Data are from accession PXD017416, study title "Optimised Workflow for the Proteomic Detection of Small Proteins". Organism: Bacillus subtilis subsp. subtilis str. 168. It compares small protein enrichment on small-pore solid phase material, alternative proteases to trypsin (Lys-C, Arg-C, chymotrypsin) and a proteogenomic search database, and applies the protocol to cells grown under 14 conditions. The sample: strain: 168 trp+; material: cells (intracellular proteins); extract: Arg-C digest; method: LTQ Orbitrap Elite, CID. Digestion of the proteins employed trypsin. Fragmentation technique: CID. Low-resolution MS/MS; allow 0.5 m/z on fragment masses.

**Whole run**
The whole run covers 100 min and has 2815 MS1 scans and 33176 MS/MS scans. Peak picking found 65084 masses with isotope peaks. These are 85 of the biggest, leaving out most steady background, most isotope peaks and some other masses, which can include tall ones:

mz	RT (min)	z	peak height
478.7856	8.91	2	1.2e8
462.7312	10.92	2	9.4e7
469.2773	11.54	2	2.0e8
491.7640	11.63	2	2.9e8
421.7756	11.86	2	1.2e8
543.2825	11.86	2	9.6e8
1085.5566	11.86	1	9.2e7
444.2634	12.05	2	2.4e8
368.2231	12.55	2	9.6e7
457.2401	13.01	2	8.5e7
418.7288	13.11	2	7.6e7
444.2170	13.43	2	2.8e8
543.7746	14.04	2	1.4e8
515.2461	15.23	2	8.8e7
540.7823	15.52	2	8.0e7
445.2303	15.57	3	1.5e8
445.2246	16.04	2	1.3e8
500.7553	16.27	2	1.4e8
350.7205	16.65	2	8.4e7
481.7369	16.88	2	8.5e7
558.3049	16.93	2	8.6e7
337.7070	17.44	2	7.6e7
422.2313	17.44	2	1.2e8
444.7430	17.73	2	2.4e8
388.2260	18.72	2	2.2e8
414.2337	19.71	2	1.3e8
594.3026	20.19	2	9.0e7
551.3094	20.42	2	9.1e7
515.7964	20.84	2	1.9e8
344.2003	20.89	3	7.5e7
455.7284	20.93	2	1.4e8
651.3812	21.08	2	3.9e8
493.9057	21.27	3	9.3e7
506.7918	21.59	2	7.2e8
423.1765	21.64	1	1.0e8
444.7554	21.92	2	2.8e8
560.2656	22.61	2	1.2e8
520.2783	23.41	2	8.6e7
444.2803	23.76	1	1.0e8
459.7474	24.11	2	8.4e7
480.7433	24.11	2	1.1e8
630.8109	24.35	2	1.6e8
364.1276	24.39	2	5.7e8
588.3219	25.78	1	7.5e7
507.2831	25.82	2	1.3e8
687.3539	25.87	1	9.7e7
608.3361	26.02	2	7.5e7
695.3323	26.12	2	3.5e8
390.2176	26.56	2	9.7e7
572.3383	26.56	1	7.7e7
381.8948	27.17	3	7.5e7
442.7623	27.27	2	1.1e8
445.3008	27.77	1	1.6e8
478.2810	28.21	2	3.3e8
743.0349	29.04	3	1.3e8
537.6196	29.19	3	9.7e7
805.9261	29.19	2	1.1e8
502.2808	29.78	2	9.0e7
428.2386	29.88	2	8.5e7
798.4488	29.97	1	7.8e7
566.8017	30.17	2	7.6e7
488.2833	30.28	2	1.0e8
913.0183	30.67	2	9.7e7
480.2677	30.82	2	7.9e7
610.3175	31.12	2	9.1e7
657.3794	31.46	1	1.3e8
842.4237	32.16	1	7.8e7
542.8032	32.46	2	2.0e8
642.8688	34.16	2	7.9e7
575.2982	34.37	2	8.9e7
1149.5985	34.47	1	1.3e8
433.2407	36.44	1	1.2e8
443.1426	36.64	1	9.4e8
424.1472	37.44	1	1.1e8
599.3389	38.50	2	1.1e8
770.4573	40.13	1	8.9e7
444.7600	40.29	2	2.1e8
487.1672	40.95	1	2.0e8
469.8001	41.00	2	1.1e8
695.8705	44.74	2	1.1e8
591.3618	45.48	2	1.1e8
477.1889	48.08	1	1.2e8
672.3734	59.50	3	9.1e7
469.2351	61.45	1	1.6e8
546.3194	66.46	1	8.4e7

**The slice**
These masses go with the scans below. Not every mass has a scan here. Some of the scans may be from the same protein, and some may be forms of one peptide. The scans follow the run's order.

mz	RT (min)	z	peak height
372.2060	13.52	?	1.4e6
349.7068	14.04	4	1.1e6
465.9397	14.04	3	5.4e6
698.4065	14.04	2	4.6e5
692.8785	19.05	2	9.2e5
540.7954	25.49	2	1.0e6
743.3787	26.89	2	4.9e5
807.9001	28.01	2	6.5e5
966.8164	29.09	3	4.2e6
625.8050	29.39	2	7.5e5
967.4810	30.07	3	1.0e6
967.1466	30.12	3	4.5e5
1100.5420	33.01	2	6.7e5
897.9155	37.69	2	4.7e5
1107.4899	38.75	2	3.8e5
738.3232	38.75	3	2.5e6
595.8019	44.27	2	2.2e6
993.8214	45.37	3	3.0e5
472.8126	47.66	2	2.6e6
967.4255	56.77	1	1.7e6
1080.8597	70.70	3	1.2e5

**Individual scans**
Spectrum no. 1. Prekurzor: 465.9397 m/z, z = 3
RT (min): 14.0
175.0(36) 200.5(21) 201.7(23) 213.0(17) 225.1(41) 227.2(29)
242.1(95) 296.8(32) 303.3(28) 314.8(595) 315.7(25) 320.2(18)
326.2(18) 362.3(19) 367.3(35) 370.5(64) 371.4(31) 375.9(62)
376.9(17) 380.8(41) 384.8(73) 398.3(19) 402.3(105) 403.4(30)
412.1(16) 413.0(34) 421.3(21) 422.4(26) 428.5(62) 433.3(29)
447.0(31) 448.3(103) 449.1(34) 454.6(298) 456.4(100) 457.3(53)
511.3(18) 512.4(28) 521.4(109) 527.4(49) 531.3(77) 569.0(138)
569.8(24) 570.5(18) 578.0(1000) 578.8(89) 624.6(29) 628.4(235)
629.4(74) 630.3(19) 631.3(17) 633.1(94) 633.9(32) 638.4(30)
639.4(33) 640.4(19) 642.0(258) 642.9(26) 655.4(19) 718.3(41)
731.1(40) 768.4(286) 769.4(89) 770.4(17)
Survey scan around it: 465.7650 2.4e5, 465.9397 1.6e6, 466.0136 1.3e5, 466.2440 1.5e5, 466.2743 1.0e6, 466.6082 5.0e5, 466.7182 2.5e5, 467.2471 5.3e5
Sequence: LQLRQEPEVKR - confident, 99%
Source protein: Uncharacterized protein YceH (yceH, O34833)
Ion assignments:
ion	m/z
y1	175.0
y2	303.3
y3	402.3
y4	531.3
y5	628.4
y5²⁺	314.8
y8²⁺	521.4
y9²⁺	578.0
y10²⁺	642.0
b2	242.1
b5	639.4
b6	768.4
b6²⁺	384.8
b7²⁺	433.3
y9-H2O²⁺	569.0
y3+i	403.4
y5+i	629.4
b6+i	769.4

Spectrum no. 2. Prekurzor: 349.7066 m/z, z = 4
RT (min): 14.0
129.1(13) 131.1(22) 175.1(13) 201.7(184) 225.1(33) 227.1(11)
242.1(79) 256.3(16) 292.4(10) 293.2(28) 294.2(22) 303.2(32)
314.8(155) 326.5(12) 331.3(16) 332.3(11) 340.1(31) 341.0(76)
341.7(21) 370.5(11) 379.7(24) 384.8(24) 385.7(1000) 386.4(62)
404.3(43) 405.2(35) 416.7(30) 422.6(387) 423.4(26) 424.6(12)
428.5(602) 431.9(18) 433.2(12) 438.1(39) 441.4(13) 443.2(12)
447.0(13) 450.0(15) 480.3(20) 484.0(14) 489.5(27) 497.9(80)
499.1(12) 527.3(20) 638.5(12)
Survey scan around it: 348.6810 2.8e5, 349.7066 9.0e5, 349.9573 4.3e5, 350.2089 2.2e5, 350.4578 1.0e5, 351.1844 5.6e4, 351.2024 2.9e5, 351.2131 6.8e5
The same neutral mass as scan 1, at another charge and at about the same time. Shared peaks include scan 1's b2, b6²⁺, y2 and y5²⁺.
Sequence: LQLRQEPEVKR - confident, 99%
Source protein: Uncharacterized protein YceH (yceH, O34833)
Ion assignments:
ion	m/z
y2	303.2
y3²⁺	201.7
y5²⁺	314.8
y9³⁺	385.7
y10³⁺	428.5
b2	242.1
b6²⁺	384.8
b8²⁺	497.9
b2-NH3	225.1

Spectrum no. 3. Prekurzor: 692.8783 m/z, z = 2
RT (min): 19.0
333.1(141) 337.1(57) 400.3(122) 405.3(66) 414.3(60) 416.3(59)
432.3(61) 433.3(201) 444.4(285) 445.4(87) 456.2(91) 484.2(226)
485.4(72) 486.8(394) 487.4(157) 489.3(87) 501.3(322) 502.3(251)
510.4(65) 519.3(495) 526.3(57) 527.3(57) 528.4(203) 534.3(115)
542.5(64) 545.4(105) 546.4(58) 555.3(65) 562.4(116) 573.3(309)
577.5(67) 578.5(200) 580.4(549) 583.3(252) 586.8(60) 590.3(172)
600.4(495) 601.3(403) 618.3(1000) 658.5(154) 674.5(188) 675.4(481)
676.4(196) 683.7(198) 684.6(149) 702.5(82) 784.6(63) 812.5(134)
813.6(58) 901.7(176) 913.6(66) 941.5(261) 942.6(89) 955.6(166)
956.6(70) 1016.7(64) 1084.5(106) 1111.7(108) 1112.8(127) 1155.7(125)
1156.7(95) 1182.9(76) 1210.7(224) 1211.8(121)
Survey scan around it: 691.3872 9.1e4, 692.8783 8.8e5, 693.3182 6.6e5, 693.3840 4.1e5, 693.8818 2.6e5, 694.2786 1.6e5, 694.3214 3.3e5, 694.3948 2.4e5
Sequence: VLAEGGREEGIVR - leaning, 70%; or VLAEGGREEGLVR - doubtful, 30%
The I/L forms fit the peaks equally well.
Source protein: 2-oxoglutaramate amidase (mtnU, O31664)
Ion assignments (first sequence):
ion	m/z
y4	444.4
y5	573.3
y6	702.5
y9²⁺	486.8
b6	527.3
b8	812.5
b9	941.5
b11	1111.7
b12	1210.7
y5-H2O	555.3
y9-NH3	955.6
y10-H2O²⁺	542.5
a8	784.6
a9	913.6
y4+i	445.4
b8+i	813.6
b9+i	942.6
y9-NH3+i	956.6
b12+i	1211.8

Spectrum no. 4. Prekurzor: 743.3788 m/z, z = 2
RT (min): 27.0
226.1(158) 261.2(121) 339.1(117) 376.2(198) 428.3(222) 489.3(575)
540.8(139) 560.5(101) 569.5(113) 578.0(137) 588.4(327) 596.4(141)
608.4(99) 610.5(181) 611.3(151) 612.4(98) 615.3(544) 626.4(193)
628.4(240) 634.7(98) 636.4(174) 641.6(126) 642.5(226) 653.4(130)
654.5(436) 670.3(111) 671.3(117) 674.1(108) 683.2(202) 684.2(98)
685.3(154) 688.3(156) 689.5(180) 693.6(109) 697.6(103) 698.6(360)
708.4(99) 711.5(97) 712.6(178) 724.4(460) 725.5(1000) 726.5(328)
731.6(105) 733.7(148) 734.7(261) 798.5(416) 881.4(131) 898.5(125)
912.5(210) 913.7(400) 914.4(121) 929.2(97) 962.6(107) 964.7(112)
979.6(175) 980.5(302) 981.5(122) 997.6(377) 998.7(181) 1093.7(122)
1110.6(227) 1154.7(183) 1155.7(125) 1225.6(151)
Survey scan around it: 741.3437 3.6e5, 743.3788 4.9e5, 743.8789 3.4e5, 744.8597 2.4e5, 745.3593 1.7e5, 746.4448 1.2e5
Sequence: TTENQNPLVLDKN - confident, 99%
Source protein: Uncharacterized protein YceH (yceH, O34833)
Ion assignments:
ion	m/z
y2	261.2
y3	376.2
y4	489.3
y5	588.4
y7	798.5
y8	912.5
y10	1154.7
y10²⁺	578.0
y11²⁺	642.5
b6	688.3
b8	898.5
b9	997.6
b10	1110.6
b11	1225.6
b4-H2O	428.3
b6-H2O	670.3
b6-NH3	671.3
b8-NH3	881.4
b9-NH3	980.5
p-H2O²⁺	734.7
b9-NH3+i	981.5
b9+i	998.7
y10+i	1155.7

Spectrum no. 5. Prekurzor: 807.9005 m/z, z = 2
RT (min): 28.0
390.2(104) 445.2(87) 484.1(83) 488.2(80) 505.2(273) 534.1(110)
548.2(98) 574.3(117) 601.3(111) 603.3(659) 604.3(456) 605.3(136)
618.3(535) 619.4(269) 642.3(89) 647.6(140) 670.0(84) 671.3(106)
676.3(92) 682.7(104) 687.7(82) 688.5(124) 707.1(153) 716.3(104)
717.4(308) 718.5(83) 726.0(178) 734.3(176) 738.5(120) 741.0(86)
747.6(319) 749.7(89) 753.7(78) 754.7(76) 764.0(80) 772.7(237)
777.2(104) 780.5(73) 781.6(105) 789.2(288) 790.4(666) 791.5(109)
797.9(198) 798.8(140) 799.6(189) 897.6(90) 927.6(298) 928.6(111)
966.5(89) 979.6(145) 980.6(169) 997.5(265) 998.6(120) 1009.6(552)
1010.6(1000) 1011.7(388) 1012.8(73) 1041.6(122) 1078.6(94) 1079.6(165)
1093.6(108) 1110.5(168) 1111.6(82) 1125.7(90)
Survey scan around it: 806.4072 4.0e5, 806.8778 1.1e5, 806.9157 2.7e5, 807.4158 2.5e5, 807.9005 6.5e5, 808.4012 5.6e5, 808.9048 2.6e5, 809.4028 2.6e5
Relative to scan 4, this peptide measures about 129.04 Da heavier. Shared peaks include that scan's b9 and b10. Moved by the same mass: scan 4's y2 to 390.2 (y3 here), y3 to 505.2 (y4 here), y4 to 618.3 (y5 here), y5 to 717.4 (y6 here), y7 to 927.6 (y8 here).
Sequence: TTENQNPLVLDKNE - confident, 99%
Source protein: Uncharacterized protein YceH (yceH, O34833)
Ion assignments:
ion	m/z
y3	390.2
y4	505.2
y5	618.3
y6	717.4
y8	927.6
y9	1041.6
y11²⁺	642.3
y12²⁺	707.1
b5	574.3
b9	997.5
b10	1110.5
y4-NH3	488.2
y5-NH3	601.3
b6-NH3	671.3
b9-H2O	979.6
y5+i	619.4
y6+i	718.5
y8+i	928.6
b9+i	998.6
b10+i	1111.6

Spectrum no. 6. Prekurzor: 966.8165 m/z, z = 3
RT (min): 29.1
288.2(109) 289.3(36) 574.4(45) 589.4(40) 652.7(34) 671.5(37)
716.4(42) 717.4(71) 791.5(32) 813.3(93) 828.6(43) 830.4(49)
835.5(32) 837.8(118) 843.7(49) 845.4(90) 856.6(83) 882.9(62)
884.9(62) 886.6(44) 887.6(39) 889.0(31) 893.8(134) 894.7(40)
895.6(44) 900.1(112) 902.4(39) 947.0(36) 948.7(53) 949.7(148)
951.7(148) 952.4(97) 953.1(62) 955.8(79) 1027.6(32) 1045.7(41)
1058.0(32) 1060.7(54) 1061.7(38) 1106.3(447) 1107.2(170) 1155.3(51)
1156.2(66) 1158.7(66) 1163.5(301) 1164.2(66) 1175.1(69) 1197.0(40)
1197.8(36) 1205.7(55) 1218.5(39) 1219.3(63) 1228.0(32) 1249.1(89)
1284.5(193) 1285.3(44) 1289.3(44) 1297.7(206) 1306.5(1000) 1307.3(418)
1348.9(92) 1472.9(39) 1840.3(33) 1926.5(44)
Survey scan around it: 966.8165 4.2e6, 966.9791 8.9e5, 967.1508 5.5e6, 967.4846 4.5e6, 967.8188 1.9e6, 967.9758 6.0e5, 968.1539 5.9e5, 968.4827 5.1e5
Compared with scan 5, this peptide measures about 1283.64 Da heavier. The peaks in common include that scan's b5. Moved by the same mass, divided by the ion's charge: that scan's y11²⁺ to 1284.5 (y22²⁺ here), y12²⁺ to 1348.9 (y23²⁺ here).
Sequence: TTENQNPLVLDKNEEISQQKADDIR - confident, 99%
Source protein: Uncharacterized protein YceH (yceH, O34833)
Ion assignments:
ion	m/z
y2	288.2
y5	589.4
y6	717.4
y7	845.4
y12²⁺	716.4
y14²⁺	837.8
y16²⁺	951.7
y19²⁺	1106.3
y20²⁺	1163.5
y22²⁺	1284.5
y22³⁺	856.6
y23²⁺	1348.9
b5	574.4
b18²⁺	1027.6
b22²⁺	1249.1
b23²⁺	1306.5
y23-H2O³⁺ or y23-NH3³⁺	893.8

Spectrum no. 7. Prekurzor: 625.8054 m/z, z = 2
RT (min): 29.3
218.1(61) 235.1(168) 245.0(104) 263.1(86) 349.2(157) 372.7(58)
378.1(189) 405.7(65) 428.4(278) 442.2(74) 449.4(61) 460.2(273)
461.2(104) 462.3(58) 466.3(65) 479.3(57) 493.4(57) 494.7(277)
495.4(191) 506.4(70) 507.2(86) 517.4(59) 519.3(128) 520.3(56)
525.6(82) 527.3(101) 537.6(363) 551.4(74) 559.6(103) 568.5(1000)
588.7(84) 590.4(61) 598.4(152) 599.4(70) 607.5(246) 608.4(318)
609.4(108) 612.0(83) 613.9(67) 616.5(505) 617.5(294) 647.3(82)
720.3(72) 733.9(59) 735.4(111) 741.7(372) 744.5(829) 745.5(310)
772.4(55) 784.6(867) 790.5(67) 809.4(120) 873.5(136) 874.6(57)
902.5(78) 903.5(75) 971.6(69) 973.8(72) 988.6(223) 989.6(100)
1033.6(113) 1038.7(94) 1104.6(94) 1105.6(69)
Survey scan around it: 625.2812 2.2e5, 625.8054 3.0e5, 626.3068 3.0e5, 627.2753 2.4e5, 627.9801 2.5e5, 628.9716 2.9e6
Sequence: DFDEPKGLMAK - confident, 99%
Source protein: Uncharacterized protein YceH (yceH, O34833)
Ion assignments:
ion	m/z
y2	218.1
y3	349.2
y4	462.3
y5	519.3
y6	647.3
y7	744.5
y7²⁺	372.7
y8	873.5
y9	988.6
y10²⁺	568.5
b2	263.1
b3	378.1
b4	507.2
b8	902.5
b9	1033.6
b10	1104.6
y8-H2O²⁺	428.4
y9-NH3	971.6
b2-H2O	245.0
b7-NH3	772.4
a2	235.1
a4	479.3
p-H2O²⁺	616.5
y5+i	520.3
y7+i	745.5
y8+i	874.6
y9+i	989.6
b10+i	1105.6

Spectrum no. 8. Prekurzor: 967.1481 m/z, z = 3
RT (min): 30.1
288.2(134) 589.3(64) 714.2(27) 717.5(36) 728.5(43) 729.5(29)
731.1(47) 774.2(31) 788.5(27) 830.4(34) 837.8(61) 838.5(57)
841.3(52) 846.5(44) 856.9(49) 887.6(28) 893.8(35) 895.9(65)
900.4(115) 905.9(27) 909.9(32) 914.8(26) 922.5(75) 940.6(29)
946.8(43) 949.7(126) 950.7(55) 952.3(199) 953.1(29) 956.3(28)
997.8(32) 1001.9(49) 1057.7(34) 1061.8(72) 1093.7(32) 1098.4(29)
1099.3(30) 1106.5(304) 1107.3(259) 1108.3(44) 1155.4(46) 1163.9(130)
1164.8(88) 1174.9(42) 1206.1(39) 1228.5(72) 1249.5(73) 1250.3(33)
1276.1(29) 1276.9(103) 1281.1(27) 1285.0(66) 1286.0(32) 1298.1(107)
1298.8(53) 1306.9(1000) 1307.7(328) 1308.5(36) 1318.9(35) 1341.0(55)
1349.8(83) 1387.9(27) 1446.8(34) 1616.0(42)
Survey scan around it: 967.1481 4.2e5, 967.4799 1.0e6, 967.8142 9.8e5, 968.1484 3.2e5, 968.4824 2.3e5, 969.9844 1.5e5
Against scan 6, the neutral mass is about 0.99 Da heavier. Recurring here: scan 6's b23²⁺, y2, y5, y14²⁺, y19²⁺ and y20²⁺.
Sequence: TTENQNPLVLDKNEEISQQ[Deamidated]KADDIR - leaning, 80%; or TTENQNPLVLDKNEEISQ[Deamidated]QKADDIR - doubtful, 15%
These differ only in where the modification sits.
Source protein: Uncharacterized protein YceH (yceH, O34833)
Ion assignments (first sequence):
ion	m/z
y2	288.2
y5	589.3
y7	846.5
y14²⁺	837.8
y16²⁺	952.3
y19²⁺	1106.5
y20²⁺	1163.9
b23²⁺	1306.9
b23-NH3²⁺ or b23-H2O²⁺	1298.1

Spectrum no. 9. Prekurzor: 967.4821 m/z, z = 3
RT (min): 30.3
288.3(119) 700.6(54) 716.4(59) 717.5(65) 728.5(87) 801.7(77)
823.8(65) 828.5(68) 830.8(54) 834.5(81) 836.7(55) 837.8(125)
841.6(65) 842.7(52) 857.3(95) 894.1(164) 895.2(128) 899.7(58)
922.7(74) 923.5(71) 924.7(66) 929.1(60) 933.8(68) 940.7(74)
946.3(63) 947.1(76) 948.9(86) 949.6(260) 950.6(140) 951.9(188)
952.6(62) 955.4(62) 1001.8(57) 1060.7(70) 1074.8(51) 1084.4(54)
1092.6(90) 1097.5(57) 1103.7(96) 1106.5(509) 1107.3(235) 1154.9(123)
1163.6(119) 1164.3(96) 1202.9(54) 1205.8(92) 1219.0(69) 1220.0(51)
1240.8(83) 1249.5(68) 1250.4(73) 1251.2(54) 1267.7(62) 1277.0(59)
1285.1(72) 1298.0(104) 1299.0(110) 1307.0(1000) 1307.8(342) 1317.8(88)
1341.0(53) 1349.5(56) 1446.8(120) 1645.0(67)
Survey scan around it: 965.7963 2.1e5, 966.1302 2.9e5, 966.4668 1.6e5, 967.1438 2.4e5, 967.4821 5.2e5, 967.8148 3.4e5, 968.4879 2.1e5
Sequence: TTENQNPLVLDKN[Deamidated]EEISQQKADDIR with an M+1 precursor - tentative, 55%; or TTENQ[Deamidated]NPLVLDKN[Deamidated]EEISQQKADDIR - doubtful, 15%; or TTEN[Deamidated]QNPLVLDKN[Deamidated]EEISQQKADDIR - doubtful, 10%; or TTENQN[Deamidated]PLVLDKN[Deamidated]EEISQQKADDIR - doubtful, 10%
Source protein: Uncharacterized protein YceH (yceH, O34833)
Ion assignments (first sequence):
ion	m/z
y2	288.3
y6	717.5
y9	1060.7
y12²⁺	716.4
y14²⁺	837.8
y16²⁺	951.9
y17²⁺	1001.8
y19²⁺	1106.5
y20²⁺	1163.6
y23²⁺	1349.5
b23²⁺	1307.0
y7-NH3	828.5
y20-H2O²⁺ or y20-NH3²⁺	1154.9
b23-H2O²⁺ or b23-NH3²⁺	1298.0

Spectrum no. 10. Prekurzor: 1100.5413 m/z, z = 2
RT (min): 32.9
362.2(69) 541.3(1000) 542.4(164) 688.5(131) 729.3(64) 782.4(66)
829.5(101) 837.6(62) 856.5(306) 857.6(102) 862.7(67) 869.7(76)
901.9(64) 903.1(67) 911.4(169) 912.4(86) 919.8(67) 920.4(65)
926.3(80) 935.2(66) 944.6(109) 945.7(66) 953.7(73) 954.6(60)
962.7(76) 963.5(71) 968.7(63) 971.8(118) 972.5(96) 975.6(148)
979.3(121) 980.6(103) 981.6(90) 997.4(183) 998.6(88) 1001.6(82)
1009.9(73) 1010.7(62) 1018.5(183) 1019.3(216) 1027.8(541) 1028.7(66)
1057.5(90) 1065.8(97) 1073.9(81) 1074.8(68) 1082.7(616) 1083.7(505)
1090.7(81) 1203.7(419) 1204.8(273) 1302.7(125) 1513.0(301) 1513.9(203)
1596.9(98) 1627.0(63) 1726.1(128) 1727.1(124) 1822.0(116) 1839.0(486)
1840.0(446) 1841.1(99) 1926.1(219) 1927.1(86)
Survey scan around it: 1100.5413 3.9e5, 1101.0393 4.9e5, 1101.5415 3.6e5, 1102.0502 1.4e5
Against scan 5, the neutral mass is about 585.28 Da heavier. Shared peaks include that scan's b9. Moved by the same mass: scan 5's y3 to 975.6 (y8 here), y4 to 1090.7 (y9 here), y5 to 1203.7 (y10 here), y6 to 1302.7 (y11 here), y8 to 1513.0 (y13 here).
Sequence: TTENQNPLVLDKNEEISQQ - confident, 99%
Source protein: Uncharacterized protein YceH (yceH, O34833)
Ion assignments:
ion	m/z
y3	362.2
y8	975.6
y9	1090.7
y10	1203.7
y11	1302.7
y13	1513.0
y14	1627.0
y16²⁺	935.2
b6	688.5
b9	997.4
b14	1596.9
b15	1726.1
b16	1839.0
b17	1926.1
b18²⁺	1027.8
y7-H2O	829.5
b9-NH3	980.6
b16-NH3	1822.0
b9+i	998.6
y10+i	1204.8
y13+i	1513.9
b15+i	1727.1
b16+i	1840.0
b17+i	1927.1

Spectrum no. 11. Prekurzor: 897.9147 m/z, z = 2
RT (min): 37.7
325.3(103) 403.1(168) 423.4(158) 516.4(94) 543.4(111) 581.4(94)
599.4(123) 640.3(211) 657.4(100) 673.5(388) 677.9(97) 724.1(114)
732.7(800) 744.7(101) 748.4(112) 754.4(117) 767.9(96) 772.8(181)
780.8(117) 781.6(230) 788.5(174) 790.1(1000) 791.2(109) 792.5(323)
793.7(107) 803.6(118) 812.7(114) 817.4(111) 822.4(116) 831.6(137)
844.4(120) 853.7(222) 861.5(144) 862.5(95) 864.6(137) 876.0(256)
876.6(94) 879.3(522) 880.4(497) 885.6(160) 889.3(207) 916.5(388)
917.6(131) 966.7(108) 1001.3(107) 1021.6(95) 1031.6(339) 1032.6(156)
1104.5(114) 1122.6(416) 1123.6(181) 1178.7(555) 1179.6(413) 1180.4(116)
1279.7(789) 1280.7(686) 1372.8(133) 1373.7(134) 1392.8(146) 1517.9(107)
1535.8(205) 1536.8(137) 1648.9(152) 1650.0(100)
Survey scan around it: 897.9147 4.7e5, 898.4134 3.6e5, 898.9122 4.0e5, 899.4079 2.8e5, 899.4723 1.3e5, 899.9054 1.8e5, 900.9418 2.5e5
Sequence: TDDALTFDKDSYYIK - fairly confident, 90%
Source protein: Chaperone protein HtpG (htpG, P46208)
Ion assignments:
ion	m/z
y3	423.4
y5	673.5
y6	788.5
y7	916.5
y8	1031.6
y9	1178.7
y10	1279.7
y11	1392.8
y12²⁺	732.7
y13²⁺	790.1
b5	516.4
b10	1122.6
b12	1372.8
b13	1535.8
b14	1648.9
b6-H2O	599.4
b8-H2O	861.5
b10-H2O	1104.5
p-H2O²⁺	889.3
b8-H2O+i	862.5
y7+i	917.6
y8+i	1032.6
b10+i	1123.6
y9+i	1179.6
y10+i	1280.7
b12+i	1373.7
b13+i	1536.8
b14+i	1650.0

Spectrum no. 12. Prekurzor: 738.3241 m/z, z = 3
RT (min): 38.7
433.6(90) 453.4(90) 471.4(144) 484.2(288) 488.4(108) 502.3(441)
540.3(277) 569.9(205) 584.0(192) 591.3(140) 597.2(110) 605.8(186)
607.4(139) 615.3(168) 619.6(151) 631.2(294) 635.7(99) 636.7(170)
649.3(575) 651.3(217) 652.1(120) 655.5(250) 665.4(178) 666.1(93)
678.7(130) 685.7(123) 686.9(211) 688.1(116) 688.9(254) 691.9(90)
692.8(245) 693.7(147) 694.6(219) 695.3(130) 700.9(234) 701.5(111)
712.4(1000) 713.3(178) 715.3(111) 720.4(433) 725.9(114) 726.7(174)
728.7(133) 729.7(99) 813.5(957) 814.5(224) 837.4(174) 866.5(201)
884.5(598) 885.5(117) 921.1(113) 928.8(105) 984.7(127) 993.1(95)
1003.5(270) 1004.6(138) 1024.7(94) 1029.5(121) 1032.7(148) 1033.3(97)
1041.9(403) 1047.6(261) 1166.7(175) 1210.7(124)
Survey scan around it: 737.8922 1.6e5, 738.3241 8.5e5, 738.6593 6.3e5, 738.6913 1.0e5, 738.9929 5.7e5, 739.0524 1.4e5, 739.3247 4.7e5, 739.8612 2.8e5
Sequence: MPEEQKFIYYATGDSYDR - fairly confident, 90%
Source protein: Chaperone protein HtpG (htpG, P46208)
Ion assignments:
ion	m/z
y3	453.4
y4	540.3
y5	655.5
y6	712.4
y7	813.5
y8	884.5
y9	1047.6
y10²⁺	605.8
y15²⁺	928.8
y16²⁺	993.1
y17²⁺	1041.9
b5	615.3
b8	1003.5
b8²⁺	502.3
b9	1166.7
b9²⁺	584.0
b10²⁺	665.4
b11²⁺	700.9
b14²⁺	837.4
y6+i	713.3
y7+i	814.5
y8+i	885.5
b8+i	1004.6

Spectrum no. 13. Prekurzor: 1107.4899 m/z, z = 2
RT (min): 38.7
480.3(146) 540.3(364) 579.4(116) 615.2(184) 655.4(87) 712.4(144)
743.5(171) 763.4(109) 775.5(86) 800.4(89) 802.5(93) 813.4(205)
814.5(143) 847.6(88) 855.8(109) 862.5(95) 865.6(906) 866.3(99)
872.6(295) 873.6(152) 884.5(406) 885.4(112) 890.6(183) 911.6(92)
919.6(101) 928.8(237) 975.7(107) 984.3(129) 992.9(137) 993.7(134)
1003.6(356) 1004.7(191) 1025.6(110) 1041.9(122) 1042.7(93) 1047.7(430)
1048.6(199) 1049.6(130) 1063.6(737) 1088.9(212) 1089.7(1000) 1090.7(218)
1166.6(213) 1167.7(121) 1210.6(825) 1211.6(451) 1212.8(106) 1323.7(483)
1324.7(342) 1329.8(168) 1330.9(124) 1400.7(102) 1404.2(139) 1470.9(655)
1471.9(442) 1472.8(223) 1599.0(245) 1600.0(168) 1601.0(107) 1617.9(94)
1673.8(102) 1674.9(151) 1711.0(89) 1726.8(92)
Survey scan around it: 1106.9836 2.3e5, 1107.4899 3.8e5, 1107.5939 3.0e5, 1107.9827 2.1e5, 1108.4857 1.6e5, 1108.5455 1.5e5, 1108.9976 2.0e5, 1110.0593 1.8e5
Sequence: MPEEQKFIYYATGDSYDR with an M+1 precursor - confident, 99%
Source protein: Chaperone protein HtpG (htpG, P46208)
Ion assignments:
ion	m/z
y4	540.3
y5	655.4
y6	712.4
y7	813.4
y8	884.5
y9	1047.7
y10	1210.6
y11	1323.7
y12	1470.9
y13	1599.0
y14	1726.8
y15²⁺	928.8
y17²⁺	1041.9
b5	615.2
b6	743.5
b7	890.6
b8	1003.6
b9	1166.6
b10	1329.8
b11	1400.7
b14	1673.8
b7-H2O	872.6
a7	862.5
a8	975.7
y8+i	885.4
b8+i	1004.7
y9+i	1048.6
b9+i	1167.7
y10+i	1211.6
y11+i	1324.7
b10+i	1330.9
y12+i	1471.9
y13+i	1600.0

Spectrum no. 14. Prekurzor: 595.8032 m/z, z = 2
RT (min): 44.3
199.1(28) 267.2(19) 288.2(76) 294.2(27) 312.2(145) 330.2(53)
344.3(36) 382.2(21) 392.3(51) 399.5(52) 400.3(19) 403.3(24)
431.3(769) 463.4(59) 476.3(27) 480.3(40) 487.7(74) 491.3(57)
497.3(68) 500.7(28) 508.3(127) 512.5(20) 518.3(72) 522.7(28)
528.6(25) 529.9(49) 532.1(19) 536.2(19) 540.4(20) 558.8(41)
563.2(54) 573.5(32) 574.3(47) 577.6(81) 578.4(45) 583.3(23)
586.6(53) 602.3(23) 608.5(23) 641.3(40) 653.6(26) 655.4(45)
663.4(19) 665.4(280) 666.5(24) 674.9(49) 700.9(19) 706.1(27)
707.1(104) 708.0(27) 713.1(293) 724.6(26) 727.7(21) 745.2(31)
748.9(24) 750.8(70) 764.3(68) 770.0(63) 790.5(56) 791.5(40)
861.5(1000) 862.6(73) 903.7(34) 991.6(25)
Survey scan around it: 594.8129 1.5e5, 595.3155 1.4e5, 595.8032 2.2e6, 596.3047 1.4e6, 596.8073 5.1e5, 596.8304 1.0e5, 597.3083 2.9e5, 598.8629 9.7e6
Sequence: ESIPVFDDIR - confident, 99%
Source protein: 2-oxoglutaramate amidase (mtnU, O31664)
Ion assignments:
ion	m/z
y2	288.2
y3	403.3
y4	518.3
y5	665.4
y7	861.5
y7²⁺	431.3
b3	330.2
b2-H2O	199.1
b3-H2O	312.2
b5-H2O	508.3
b6-H2O	655.4
y5+i	666.5
y7+i	862.6

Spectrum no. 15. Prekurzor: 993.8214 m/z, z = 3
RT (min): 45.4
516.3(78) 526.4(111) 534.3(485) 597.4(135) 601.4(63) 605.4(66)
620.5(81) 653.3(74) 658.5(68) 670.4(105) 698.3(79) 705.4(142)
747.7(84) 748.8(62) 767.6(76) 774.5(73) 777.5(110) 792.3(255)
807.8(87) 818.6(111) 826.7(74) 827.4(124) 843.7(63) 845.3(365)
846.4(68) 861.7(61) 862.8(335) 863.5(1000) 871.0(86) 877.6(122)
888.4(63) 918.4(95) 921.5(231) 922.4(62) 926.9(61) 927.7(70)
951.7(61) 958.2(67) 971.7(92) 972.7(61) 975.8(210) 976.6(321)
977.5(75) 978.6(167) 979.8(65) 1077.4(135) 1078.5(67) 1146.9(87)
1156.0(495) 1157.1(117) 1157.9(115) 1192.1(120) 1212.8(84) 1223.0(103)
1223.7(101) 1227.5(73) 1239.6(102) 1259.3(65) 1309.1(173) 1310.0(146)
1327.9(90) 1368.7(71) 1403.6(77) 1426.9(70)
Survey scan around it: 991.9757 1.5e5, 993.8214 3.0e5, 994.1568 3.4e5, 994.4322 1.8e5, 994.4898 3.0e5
Sequence: ALDEQIPLKYGVVGQETC[Carbamidomethyl]GPGGIAYGMR - confident, 99%
Source protein: Maltose-6'-phosphate glucosidase (glvA, P54716)
Ion assignments:
ion	m/z
y4	526.4
y5	597.4
y9	921.5
y10	978.6
y12	1239.6
y12²⁺	620.5
y13	1368.7
y15²⁺	777.5
y22²⁺	1156.0
b6	670.4
b12	1327.9
b13	1426.9
b16²⁺	871.0
b23²⁺	1192.1
b25²⁺	1309.1
b6-NH3	653.3
b8-NH3	863.5
y9+i	922.4
y10+i	979.8

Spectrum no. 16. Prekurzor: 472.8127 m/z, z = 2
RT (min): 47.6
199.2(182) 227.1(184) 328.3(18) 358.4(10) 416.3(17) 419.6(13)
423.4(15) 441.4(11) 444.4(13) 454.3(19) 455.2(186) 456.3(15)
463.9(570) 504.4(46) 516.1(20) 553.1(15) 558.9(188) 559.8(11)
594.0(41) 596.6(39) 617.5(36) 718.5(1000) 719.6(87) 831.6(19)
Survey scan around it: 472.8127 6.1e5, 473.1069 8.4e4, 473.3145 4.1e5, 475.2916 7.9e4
Sequence: IITIPIFK - confident, 99%
Source protein: Uncharacterized protein YceH (yceH, O34833)
Ion assignments:
ion	m/z
y4	504.4
y5	617.5
y6	718.5
b2	227.1
b3	328.3
b4	441.4
b4-H2O	423.4
a2	199.2
p-H2O²⁺	463.9
y6+i	719.6

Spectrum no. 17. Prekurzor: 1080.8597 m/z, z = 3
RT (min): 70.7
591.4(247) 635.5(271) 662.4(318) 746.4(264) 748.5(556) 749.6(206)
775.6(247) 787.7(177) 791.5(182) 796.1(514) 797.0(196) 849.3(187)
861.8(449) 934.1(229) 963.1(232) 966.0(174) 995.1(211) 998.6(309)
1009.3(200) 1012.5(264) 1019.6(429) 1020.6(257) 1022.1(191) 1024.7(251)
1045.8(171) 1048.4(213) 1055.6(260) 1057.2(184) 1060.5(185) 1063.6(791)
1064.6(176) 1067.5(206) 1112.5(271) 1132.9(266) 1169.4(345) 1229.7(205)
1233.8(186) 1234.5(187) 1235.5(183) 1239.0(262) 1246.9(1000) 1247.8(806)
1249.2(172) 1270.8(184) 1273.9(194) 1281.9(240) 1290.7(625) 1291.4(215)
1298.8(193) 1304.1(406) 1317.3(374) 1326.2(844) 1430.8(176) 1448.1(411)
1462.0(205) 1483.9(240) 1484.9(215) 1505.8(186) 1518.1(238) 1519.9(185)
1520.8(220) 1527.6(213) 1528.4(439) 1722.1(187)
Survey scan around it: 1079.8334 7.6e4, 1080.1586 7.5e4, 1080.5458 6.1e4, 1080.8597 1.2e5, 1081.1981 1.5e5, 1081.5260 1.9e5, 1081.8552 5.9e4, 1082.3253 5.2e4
Sequence: HADVLVLPELWTTGYDLANLDELADEDGR - confident, 99%
Source protein: 2-oxoglutaramate amidase (mtnU, O31664)
Ion assignments:
ion	m/z
y5	591.4
y6	662.4
y7	775.6
y9	1019.6
y10	1132.9
y11	1246.9
y13	1430.8
y17²⁺	934.1
b6	635.5
b7	748.5
b11	1273.9
b21²⁺	1169.4
b22²⁺	1233.8
b26²⁺	1448.1
y11-NH3	1229.7
b7+i	749.6
y9+i	1020.6
y11+i	1247.8

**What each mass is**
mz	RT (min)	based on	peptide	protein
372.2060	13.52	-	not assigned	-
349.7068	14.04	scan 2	LQLRQEPEVKR	yceH
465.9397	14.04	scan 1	LQLRQEPEVKR	yceH
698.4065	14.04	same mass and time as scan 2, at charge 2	LQLRQEPEVKR	yceH
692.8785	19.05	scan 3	VLAEGGREEGIVR (I or L uncertain)	mtnU
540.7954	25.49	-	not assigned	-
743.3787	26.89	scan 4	TTENQNPLVLDKN	yceH
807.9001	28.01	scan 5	TTENQNPLVLDKNE	yceH
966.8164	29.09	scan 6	TTENQNPLVLDKNEEISQQKADDIR	yceH
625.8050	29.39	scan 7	DFDEPKGLMAK	yceH
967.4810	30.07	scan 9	TTENQNPLVLDKN[Deamidated]EEISQQKADDIR with an M+1 precursor (modification uncertain)	yceH
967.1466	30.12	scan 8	TTENQNPLVLDKNEEISQQ[Deamidated]KADDIR (site uncertain)	yceH
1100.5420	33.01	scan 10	TTENQNPLVLDKNEEISQQ	yceH
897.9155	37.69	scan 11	TDDALTFDKDSYYIK	htpG
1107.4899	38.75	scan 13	MPEEQKFIYYATGDSYDR with an M+1 precursor	htpG
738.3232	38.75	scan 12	MPEEQKFIYYATGDSYDR	htpG
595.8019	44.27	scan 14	ESIPVFDDIR	mtnU
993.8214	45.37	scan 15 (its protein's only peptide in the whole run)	ALDEQIPLKYGVVGQETC[Carbamidomethyl]GPGGIAYGMR	glvA (rests on one peptide)
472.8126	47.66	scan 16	IITIPIFK	yceH
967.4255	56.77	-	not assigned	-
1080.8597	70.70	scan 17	HADVLVLPELWTTGYDLANLDELADEDGR	mtnU

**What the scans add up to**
- Scans 1, 2, 4, 5, 6, 7, 8, 9, 10 and 16: 7 peptides of Uncharacterized protein YceH (yceH, O34833). These scans cover residues 2-37, 98-108 and 252-259 of its 363 residues.
- Scans 3, 14 and 17: 3 peptides of 2-oxoglutaramate amidase (mtnU, O31664). These scans cover residues 34-62, 221-233 and 246-255 of its 259 residues.
- Scans 11, 12 and 13: 2 peptides of Chaperone protein HtpG (htpG, P46208). These scans cover residues 49-63 and 426-443 of its 626 residues.